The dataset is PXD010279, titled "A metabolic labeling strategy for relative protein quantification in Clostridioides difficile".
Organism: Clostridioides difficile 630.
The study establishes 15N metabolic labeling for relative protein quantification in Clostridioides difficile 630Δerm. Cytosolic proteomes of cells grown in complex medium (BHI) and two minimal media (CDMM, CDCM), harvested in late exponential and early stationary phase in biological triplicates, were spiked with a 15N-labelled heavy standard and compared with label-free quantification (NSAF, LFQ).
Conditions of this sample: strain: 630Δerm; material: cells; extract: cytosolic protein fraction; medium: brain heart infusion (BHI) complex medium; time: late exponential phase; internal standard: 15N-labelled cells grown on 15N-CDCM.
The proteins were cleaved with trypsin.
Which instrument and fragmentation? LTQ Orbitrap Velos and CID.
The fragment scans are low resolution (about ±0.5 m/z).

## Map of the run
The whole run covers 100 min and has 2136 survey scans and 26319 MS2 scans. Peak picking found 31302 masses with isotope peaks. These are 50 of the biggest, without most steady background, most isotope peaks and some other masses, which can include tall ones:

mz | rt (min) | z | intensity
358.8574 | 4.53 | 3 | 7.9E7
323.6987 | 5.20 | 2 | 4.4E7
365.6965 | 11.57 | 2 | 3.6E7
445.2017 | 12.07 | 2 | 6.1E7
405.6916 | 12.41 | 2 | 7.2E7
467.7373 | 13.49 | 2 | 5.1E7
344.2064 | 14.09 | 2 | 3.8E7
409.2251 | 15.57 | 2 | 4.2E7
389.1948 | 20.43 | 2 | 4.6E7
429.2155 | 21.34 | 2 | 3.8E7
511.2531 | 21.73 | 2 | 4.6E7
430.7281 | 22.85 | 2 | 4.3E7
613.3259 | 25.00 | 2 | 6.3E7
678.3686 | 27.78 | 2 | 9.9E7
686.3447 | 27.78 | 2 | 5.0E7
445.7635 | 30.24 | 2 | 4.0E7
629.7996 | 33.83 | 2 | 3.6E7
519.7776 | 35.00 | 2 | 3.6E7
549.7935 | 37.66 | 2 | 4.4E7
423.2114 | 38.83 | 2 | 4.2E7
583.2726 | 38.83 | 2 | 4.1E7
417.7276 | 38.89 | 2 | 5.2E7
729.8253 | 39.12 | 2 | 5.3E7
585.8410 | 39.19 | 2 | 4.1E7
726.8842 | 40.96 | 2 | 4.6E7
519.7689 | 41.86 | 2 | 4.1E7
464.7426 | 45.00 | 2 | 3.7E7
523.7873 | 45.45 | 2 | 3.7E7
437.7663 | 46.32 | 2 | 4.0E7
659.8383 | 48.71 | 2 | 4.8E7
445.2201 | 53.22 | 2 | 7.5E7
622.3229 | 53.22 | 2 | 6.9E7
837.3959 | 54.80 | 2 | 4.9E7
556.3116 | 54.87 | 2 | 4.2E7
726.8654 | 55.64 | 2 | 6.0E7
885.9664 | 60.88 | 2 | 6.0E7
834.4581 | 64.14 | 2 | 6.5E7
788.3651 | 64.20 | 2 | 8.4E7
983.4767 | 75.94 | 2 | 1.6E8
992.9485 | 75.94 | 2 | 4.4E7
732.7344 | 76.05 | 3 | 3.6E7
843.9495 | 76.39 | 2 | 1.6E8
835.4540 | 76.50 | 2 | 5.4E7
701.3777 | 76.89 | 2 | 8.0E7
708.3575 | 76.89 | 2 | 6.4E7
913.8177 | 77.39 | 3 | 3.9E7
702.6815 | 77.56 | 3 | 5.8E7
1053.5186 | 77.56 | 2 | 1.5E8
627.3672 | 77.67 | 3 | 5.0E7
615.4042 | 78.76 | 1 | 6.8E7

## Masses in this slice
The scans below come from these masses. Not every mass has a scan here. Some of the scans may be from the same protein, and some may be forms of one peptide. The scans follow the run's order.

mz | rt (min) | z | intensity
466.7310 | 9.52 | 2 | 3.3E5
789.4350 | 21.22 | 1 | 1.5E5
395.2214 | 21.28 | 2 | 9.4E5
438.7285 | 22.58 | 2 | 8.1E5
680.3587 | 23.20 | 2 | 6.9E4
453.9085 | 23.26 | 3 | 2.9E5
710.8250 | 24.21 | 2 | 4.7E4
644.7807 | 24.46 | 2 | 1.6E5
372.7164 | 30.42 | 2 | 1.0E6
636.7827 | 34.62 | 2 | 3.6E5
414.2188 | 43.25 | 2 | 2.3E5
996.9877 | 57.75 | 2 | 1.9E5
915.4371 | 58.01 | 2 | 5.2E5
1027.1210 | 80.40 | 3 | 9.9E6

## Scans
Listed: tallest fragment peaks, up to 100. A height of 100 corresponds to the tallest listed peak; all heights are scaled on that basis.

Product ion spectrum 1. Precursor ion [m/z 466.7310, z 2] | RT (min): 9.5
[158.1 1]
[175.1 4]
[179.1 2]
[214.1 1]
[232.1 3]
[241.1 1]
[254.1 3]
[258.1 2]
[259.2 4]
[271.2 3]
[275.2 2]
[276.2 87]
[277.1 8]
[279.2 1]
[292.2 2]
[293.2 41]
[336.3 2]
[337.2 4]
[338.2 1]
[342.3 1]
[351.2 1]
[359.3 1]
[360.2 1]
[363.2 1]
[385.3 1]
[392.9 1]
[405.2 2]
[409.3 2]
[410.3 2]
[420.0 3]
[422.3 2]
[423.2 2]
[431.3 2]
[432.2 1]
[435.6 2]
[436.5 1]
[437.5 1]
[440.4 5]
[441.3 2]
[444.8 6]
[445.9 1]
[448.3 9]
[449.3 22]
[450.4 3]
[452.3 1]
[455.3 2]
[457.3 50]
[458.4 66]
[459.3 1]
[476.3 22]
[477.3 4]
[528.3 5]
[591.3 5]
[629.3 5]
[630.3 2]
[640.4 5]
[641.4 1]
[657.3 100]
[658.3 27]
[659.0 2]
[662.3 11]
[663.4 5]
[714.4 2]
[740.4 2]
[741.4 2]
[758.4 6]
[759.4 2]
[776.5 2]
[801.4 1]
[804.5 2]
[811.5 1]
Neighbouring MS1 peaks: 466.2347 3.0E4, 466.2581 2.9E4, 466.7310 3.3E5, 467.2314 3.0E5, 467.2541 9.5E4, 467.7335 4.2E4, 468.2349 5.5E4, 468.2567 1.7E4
Sequences that fit:
#1 NRADAETR [confident]
Protein: Trigger factor (tig, Q180E9)
Fragment assignments: 657.3: b6, 276.2: y2, 457.3: b4, 658.3: b6 M+1, 476.3: y4, 662.3: y6, 758.4: b7, 640.4: b6-NH3, 629.3: a6, 663.4: y6 M+1, 528.3: b5, 591.3: y5, 259.2: y2-NH3, 477.3: y4 M+1, 175.1: y1, 254.1: b2-NH3, 271.2: b2, 759.4: b7 M+1, 405.2: y3, 641.4: b6-NH3 M+1

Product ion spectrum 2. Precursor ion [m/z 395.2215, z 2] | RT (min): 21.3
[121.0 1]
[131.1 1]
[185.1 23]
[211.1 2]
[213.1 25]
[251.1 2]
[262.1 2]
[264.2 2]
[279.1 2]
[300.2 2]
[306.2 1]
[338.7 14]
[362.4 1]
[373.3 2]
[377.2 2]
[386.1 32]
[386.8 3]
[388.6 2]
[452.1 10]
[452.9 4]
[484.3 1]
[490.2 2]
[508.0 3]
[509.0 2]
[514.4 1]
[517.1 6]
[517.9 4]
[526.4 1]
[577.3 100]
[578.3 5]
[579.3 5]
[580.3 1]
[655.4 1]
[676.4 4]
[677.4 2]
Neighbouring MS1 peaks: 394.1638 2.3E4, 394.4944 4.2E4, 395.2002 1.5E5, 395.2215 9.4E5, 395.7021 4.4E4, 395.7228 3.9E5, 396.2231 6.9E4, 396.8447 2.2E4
Sequences that fit:
#1 LVSVEDK [fairly confident]
Protein: Trigger factor (tig, Q180E9)
Fragment assignments: 577.3: y5, 386.1: p-H2O 2+, 213.1: b2, 185.1: a2, 338.7: y6 2+, 578.3: y5 M+1, 676.4: y6, 262.1: y2, 677.4: y6 M+1, 373.3: y3-H2O, 490.2: y4

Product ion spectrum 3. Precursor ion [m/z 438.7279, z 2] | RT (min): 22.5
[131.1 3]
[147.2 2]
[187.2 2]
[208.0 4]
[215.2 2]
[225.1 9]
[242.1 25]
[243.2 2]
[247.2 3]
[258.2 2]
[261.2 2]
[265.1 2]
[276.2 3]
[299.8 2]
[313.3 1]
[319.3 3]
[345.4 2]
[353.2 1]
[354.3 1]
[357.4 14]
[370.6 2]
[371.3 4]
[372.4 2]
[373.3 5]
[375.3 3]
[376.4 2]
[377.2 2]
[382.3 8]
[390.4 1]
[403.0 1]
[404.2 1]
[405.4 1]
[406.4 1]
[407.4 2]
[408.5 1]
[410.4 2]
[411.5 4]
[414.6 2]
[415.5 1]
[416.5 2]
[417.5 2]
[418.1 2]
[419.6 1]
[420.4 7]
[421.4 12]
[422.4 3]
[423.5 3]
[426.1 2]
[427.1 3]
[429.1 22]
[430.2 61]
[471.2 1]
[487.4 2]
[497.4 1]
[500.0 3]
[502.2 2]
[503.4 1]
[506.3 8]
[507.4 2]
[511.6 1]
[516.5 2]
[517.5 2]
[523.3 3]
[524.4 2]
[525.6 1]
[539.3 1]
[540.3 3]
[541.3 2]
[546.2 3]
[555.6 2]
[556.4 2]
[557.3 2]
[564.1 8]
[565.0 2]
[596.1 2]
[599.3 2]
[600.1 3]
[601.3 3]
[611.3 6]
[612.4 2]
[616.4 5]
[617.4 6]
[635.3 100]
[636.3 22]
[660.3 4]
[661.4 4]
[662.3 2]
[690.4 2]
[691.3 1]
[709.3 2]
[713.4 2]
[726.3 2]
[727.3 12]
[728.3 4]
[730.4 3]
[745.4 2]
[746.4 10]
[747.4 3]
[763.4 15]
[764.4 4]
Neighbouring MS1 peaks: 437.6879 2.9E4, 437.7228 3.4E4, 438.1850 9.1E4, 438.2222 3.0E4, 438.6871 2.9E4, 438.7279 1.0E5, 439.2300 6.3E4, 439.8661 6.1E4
Sequences that fit:
#1 LQEMVEK [confident]
Protein: Trigger factor (tig, Q180E9)
Fragment assignments: 635.3: y5, 242.1: b2, 636.3: y5 M+1, 763.4: y6, 746.4: y6-NH3, 225.1: b2-NH3, 382.3: y6 2+, 506.3: y4, 617.4: y5-H2O, 371.3: b3, 764.4: y6 M+1, 747.4: y6-NH3 M+1, 276.2: y2, 375.3: y3, 730.4: b6, 601.3: b5, 258.2: y2-H2O, 507.4: y4 M+1

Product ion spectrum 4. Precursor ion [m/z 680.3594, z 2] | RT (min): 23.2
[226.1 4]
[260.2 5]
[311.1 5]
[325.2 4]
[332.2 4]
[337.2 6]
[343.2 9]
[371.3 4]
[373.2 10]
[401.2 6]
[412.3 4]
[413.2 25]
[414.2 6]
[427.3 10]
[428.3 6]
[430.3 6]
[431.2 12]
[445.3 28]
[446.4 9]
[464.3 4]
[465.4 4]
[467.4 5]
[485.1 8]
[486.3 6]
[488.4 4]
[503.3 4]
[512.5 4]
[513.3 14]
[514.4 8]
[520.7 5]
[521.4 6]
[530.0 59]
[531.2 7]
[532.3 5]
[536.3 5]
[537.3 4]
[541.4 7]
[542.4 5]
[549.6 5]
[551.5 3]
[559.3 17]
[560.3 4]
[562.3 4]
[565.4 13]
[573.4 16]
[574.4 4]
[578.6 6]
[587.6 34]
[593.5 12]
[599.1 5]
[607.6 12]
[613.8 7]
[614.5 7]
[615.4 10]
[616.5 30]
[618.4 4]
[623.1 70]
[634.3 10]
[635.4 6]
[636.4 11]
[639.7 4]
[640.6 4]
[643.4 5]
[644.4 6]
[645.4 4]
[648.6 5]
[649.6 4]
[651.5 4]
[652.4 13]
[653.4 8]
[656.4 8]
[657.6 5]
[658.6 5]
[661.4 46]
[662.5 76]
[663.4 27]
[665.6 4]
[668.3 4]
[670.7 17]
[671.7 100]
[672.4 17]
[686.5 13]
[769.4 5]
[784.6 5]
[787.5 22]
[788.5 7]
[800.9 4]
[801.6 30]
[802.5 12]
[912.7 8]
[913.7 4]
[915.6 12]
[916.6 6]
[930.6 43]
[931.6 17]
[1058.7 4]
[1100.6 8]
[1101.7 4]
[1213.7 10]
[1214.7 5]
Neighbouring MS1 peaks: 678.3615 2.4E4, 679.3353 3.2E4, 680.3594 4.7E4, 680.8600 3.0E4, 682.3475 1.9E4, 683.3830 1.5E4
Sequences that fit:
#1 DADKEDIKGQIK [confident]
Protein: Trigger factor (tig, Q180E9)
Fragment assignments: 671.7: p-H2O 2+, 623.1: y11 2+, 530.0: y9 2+, 930.6: y8, 587.6: y10 2+, 801.6: y7, 445.3: y4, 413.2: b4-NH3, 787.5: b7, 559.3: b5, 931.6: y8 M+1, 573.4: y5, 686.5: y6, 915.6: b8, 607.6: b11 2+, 802.5: y7 M+1, 1213.7: b11, 427.3: y4-H2O, 446.4: y4 M+1, 656.4: b6-H2O, 912.7: y8-H2O, 1100.6: b10, 788.5: b7 M+1, 541.4: b5-H2O, 414.2: b4-NH3 M+1, 430.3: b4, 916.6: b8 M+1, 769.4: b7-H2O, 784.6: y7-NH3, 1214.7: b11 M+1, 260.2: y2, 913.7: y8-H2O M+1, 1101.7: b10 M+1, 412.3: b4-H2O, 574.4: y5 M+1, 1058.7: y9, 560.3: b5 M+1, 371.3: y3-NH3

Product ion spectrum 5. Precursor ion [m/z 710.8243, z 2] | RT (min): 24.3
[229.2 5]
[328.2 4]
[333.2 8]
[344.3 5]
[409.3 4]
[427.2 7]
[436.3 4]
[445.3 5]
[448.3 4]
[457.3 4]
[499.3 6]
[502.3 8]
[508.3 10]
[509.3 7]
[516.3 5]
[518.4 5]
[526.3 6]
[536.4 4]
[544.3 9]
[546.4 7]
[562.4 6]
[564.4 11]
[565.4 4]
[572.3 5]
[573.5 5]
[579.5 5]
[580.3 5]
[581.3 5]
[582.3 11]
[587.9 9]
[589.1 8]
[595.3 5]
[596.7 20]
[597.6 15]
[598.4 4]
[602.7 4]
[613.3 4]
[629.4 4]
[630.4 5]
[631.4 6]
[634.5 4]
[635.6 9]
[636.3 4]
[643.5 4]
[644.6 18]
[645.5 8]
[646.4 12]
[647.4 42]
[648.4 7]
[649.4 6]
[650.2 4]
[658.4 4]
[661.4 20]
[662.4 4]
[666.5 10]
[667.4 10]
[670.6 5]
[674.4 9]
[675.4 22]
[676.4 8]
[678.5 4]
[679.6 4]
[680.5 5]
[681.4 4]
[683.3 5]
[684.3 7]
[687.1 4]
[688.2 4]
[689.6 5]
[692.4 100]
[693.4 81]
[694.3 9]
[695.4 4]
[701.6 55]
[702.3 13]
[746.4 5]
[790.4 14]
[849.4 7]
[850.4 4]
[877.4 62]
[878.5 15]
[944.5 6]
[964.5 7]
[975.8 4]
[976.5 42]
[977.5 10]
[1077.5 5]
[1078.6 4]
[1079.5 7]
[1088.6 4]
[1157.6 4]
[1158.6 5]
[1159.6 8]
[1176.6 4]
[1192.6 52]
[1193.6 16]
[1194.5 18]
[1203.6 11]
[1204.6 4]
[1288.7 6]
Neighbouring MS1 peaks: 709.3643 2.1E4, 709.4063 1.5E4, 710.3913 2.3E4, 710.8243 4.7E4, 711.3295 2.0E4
Sequences that fit:
#1 VEN[Deamidated]TVSDENVDAK [confident]
Protein: Trigger factor (tig, Q180E9)
Fragment assignments: 877.4: y8, 701.6: p-H2O 2+, 1192.6: y11, 976.5: y9, 675.4: y6, 661.4: y12 2+, 1193.6: y11 M+1, 878.5: y8 M+1, 790.4: y7, 1203.6: b11, 977.5: y9 M+1, 544.3: b5, 587.9: y11-H2O 2+, 676.4: y6 M+1, 333.2: y3, 427.2: b4-H2O, 546.4: y5, 526.3: b5-H2O, 631.4: b6, 1077.5: y10, 746.4: b7, 516.3: a5, 445.3: b4, 229.2: b2, 344.3: b3, 1204.6: b11 M+1, 613.3: b6-H2O, 658.4: y6-NH3, 1088.6: b10, 1078.6: y10 M+1

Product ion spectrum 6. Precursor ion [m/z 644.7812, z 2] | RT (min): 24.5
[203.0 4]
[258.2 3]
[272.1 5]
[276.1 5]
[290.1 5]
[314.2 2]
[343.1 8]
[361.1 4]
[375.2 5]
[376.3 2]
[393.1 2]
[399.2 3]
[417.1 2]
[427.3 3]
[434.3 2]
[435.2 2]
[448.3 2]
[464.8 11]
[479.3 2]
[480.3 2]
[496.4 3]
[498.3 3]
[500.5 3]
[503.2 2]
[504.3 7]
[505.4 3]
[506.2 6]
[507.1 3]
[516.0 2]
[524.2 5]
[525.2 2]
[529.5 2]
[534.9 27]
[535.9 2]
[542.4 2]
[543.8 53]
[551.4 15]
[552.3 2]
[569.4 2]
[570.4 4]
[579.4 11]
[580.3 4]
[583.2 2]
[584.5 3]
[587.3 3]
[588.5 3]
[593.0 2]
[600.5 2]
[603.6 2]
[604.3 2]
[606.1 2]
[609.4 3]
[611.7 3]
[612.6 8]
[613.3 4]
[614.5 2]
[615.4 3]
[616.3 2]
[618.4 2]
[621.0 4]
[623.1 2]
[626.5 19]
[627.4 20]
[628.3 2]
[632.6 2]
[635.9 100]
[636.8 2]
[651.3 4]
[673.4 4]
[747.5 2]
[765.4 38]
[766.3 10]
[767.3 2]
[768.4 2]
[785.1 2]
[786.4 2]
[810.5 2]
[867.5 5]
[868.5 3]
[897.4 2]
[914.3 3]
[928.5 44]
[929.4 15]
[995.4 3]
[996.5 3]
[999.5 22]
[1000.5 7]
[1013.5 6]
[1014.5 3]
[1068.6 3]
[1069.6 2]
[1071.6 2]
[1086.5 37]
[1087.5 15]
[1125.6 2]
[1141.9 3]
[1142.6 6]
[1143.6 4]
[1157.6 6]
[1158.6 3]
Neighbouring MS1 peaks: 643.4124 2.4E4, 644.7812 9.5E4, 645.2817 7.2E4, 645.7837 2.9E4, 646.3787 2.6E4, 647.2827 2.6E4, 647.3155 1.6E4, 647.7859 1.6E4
Sequences that fit:
#1 MASAYNM[Oxidation]EVEK [confident]
Protein: Trigger factor (tig, Q180E9)
Fragment assignments: 635.9: p-H2O 2+, 543.8: y9 2+, 928.5: y7, 765.4: y6, 1086.5: y9, 534.9: y9-H2O 2+, 999.5: y8, 929.4: y7 M+1, 1087.5: y9 M+1, 464.8: y7 2+, 579.4: y10 2+, 766.3: y6 M+1, 343.1: b4-H2O, 504.3: y4, 1000.5: y8 M+1, 1013.5: b9, 1157.6: y10, 506.2: b5-H2O, 1142.6: b10, 375.2: y3, 272.1: b3-H2O, 276.1: y2, 290.1: b3, 524.2: b5, 1143.6: b10 M+1, 651.3: y5, 996.5: b9-NH3, 995.4: b9-H2O, 1158.6: y10 M+1, 258.2: y2-H2O, 507.1: b5-H2O M+1, 1068.6: y9-H2O, 505.4: y4 M+1, 1014.5: b9 M+1, 525.2: b5 M+1, 897.4: b8-NH3, 1069.6: y9-H2O M+1

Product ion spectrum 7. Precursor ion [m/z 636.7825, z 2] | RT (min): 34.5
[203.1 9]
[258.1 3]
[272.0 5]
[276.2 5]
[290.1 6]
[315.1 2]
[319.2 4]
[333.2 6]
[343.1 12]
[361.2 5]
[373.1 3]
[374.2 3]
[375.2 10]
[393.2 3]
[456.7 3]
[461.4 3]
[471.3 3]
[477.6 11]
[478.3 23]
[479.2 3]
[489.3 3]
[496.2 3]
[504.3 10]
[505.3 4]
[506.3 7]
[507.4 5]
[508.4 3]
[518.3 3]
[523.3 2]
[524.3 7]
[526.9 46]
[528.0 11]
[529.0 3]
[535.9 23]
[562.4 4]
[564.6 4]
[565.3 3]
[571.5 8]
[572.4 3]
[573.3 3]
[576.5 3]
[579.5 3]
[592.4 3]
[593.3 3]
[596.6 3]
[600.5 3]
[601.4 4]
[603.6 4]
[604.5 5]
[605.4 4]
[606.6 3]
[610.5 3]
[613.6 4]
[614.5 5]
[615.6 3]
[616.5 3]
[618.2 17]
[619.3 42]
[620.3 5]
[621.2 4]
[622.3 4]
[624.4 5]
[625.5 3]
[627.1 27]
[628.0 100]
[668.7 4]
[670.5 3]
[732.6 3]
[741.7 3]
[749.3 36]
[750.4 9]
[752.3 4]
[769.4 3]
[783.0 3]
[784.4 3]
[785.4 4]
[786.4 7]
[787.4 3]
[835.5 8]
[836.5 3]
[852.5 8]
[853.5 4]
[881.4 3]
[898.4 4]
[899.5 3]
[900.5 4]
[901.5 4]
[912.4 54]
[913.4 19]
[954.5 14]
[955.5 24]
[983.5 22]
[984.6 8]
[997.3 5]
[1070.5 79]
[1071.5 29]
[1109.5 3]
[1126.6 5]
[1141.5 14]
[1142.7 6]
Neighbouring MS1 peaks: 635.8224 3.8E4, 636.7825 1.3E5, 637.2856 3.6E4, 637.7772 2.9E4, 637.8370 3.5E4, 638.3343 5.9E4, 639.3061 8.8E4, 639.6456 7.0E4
Relative to scan 6, the neutral mass is about 16.00 Da lighter. Shared peaks include scan 6's b3, b5, y2 and y4. Moved by the same mass, divided by the ion's charge: scan 6's y6 to 749.3, y7 to 912.4, y8 to 983.5, y9 to 1070.5, y9 2+ to 535.9.
Sequences that fit:
#1 MASAYNMEVEK [confident]
Protein: Trigger factor (tig, Q180E9)
Fragment assignments: 628.0: p-H2O 2+, 1070.5: y9, 912.4: y7, 526.9: y9-H2O 2+, 749.3: y6, 1071.5: y9 M+1, 535.9: y9 2+, 983.5: y8, 913.4: y7 M+1, 1141.5: y10, 343.1: b4-H2O, 375.2: y3 or y6 2+, 504.3: y4, 750.4: y6 M+1, 203.1: b2, 984.6: y8 M+1, 506.3: b5-H2O, 524.3: b5, 333.2: a4, 290.1: b3, 1142.7: y10 M+1, 361.2: b4, 276.2: y2, 272.0: b3-H2O, 752.3: b7-NH3, 898.4: b8, 505.3: y4 M+1, 496.2: a5, 881.4: b8-NH3, 1109.5: b10-NH3, 258.1: y2-H2O, 769.4: b7

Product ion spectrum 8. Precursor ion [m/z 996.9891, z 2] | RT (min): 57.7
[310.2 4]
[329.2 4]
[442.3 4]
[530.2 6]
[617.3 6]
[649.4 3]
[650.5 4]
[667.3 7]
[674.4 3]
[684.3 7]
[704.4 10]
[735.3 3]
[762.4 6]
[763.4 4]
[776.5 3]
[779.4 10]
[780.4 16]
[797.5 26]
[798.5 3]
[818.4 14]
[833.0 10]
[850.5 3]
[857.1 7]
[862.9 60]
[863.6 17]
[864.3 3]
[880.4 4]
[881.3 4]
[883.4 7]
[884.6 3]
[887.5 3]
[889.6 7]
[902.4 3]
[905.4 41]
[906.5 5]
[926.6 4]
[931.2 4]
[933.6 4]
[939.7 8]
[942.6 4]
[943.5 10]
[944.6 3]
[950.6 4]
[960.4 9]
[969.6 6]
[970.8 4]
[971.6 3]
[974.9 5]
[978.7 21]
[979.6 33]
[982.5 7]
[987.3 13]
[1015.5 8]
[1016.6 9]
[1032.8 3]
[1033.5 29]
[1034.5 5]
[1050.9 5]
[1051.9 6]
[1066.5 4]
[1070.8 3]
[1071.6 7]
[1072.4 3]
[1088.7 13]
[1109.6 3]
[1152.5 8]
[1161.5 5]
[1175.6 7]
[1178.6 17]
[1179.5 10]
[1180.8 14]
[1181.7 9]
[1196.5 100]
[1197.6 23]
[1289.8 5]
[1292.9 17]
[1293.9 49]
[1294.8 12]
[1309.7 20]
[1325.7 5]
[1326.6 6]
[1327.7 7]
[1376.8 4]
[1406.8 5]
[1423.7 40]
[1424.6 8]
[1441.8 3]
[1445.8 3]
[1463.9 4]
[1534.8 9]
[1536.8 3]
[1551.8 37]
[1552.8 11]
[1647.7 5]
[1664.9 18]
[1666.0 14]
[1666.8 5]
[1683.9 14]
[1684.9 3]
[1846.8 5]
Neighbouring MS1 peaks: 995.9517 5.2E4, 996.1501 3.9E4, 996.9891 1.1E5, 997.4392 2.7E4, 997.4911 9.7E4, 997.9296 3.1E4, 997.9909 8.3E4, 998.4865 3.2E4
Sequences that fit:
#1 NTIIQNIYQSNSSGYYK [confident]
Protein: Rna-binding protein (CD630_13110, W8W0T8)
Fragment assignments: 1196.5: y10, 905.4: y8, 1423.7: y12, 1551.8: y13, 1033.5: y9, 797.5: b7, 1197.6: y10 M+1, 1309.7: y11, 1664.9: y14, 1178.6: y10-H2O, 780.4: b7-NH3, 1683.9: b15, 1666.0: y14 M+1, 818.4: y7, 1088.7: b9, 1552.8: y13 M+1, 943.5: b8-NH3, 779.4: b7-H2O, 833.0: y14 2+, 704.4: y6, 960.4: b8, 1534.8: y13-NH3, 1015.5: y9-H2O, 1424.6: y12 M+1, 889.6: y15 2+, 1071.6: b9-NH3, 684.3: b6, 667.3: b6-NH3, 1175.6: b10, 530.2: y4, 617.3: y5, 1846.8: b16, 906.5: y8 M+1, 1034.5: y9 M+1, 1289.8: b11, 1647.7: y14-NH3, 329.2: b3, 1376.8: b12, 442.3: b4, 310.2: y2, 942.6: b8-H2O, 1684.9: b15 M+1, 1445.8: b13-H2O, 776.5: y13 2+, 887.5: y8-H2O, 798.5: b7 M+1, 944.6: b8-NH3 M+1

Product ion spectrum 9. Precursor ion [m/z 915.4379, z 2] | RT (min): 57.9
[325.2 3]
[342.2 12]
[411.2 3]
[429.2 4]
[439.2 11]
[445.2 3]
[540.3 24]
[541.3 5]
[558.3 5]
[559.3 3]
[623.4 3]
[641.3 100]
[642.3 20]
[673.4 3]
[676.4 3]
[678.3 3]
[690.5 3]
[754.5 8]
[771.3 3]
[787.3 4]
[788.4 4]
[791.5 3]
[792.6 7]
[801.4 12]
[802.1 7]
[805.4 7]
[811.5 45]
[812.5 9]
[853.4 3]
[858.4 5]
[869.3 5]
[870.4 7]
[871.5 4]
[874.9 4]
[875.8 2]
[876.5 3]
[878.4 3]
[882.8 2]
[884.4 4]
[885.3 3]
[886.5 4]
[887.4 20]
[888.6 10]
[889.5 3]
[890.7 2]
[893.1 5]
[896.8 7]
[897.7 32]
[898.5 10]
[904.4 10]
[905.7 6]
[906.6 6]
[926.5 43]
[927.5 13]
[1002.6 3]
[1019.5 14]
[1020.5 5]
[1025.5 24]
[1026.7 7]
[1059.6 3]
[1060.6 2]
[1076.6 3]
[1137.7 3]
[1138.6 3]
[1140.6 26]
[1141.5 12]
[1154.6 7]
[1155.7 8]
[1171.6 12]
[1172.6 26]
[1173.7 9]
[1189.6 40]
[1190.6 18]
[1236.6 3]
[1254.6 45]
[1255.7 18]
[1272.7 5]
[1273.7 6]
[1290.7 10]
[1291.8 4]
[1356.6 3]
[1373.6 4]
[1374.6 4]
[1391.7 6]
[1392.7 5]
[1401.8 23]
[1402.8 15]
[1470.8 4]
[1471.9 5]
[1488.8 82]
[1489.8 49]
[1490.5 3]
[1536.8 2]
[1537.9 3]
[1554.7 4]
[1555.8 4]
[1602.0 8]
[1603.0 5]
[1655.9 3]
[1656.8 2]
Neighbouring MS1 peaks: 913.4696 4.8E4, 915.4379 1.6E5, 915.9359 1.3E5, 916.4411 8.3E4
Sequences that fit:
#1 NNISFNDVDGITTYTR [confident]
Protein: Rna-binding protein (CD630_13110, W8W0T8)
Fragment assignments: 641.3: y5, 1488.8: y13, 1489.8: y13 M+1, 811.5: y7, 1254.6: y11, 926.5: y8, 1189.6: b11, 1172.6: b11-NH3, 1140.6: y10, 1025.5: y9, 540.3: y4, 1401.8: y12, 887.4: b8-NH3, 642.3: y5 M+1, 1255.7: y11 M+1, 1190.6: b11 M+1, 1402.8: y12 M+1, 1019.5: b9, 927.5: y8 M+1, 801.4: y14 2+, 342.2: b3, 1141.5: y10 M+1, 1171.6: b11-H2O, 439.2: y3, 888.6: b8-NH3 M+1, 904.4: b8, 1290.7: b12, 1173.7: b11-NH3 M+1, 812.5: y7 M+1, 754.5: y6, 805.4: b7, 1026.7: y9 M+1, 906.6: p-H2O 2+, 1391.7: b13, 1020.5: b9 M+1, 541.3: y4 M+1, 558.3: b5-H2O, 858.4: y15 2+, 1392.7: b13 M+1, 886.5: b8-H2O, 1373.6: b13-H2O, 429.2: b4, 788.4: b7-NH3, 1555.8: b14 M+1, 1291.8: b12 M+1, 1554.7: b14, 787.3: b7-H2O, 690.5: b6, 1655.9: b15, 1076.6: b10, 411.2: b4-H2O, 1059.6: b10-NH3, 623.4: y5-H2O, 673.4: b6-NH3, 1236.6: y11-H2O, 325.2: b3-NH3, 1656.8: b15 M+1

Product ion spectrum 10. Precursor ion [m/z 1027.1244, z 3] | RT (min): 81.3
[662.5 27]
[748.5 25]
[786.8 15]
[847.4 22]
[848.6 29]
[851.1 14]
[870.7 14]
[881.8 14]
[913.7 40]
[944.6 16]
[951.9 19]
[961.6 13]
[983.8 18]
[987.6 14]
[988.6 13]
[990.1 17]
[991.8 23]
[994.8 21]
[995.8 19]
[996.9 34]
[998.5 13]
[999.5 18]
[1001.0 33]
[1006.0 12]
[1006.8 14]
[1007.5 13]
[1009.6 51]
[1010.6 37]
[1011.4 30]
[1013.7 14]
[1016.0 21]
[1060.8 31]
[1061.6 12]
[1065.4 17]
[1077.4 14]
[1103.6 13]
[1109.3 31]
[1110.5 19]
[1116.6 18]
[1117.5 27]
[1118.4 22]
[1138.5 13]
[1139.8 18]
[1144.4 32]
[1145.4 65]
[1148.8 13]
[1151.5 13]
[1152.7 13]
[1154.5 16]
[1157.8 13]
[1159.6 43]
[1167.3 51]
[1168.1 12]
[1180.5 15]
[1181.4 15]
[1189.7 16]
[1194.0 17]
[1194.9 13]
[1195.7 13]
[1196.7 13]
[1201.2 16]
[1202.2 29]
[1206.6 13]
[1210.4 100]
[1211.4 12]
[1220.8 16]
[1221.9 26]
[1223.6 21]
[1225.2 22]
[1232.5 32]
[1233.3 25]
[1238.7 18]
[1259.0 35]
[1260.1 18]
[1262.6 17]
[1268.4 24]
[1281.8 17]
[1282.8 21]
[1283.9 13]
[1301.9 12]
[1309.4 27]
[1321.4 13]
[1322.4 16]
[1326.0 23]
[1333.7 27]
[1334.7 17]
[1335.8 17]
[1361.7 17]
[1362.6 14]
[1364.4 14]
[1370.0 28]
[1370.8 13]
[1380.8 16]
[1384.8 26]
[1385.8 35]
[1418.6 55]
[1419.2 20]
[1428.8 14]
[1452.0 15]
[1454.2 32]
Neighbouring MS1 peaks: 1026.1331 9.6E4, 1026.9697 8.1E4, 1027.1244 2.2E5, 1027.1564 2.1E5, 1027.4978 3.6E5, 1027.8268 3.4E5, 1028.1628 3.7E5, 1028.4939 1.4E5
Sequences that fit: unassigned

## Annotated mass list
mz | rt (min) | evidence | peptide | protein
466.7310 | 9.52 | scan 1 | NRADAETR | tig
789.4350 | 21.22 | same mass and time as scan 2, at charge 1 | LVSVEDK | tig
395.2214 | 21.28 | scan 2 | LVSVEDK | tig
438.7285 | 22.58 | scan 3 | LQEMVEK | tig
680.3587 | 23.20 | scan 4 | DADKEDIKGQIK | tig
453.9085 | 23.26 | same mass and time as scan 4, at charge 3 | DADKEDIKGQIK | tig
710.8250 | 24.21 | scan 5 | VEN[Deamidated]TVSDENVDAK | tig
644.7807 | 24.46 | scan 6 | MASAYNM[Oxidation]EVEK | tig
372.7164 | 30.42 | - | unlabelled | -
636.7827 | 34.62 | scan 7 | MASAYNMEVEK | tig
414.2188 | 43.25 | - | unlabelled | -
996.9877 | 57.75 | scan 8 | NTIIQNIYQSNSSGYYK | Rna-binding protein (W8W0T8)
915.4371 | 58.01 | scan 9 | NNISFNDVDGITTYTR | Rna-binding protein (W8W0T8)
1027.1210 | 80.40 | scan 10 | unlabelled | -

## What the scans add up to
- Scans 1, 2, 3, 4, 5, 6 and 7: 6 peptides of Trigger factor (tig, Q180E9). These scans cover residues 129-148, 152-158, 281-288, 385-395 and 402-413 of its 428 residues.
- Scans 8 and 9: 2 peptides of Rna-binding protein (CD630_13110, W8W0T8). These scans cover residues 194-210 and 228-243 of its 313 residues.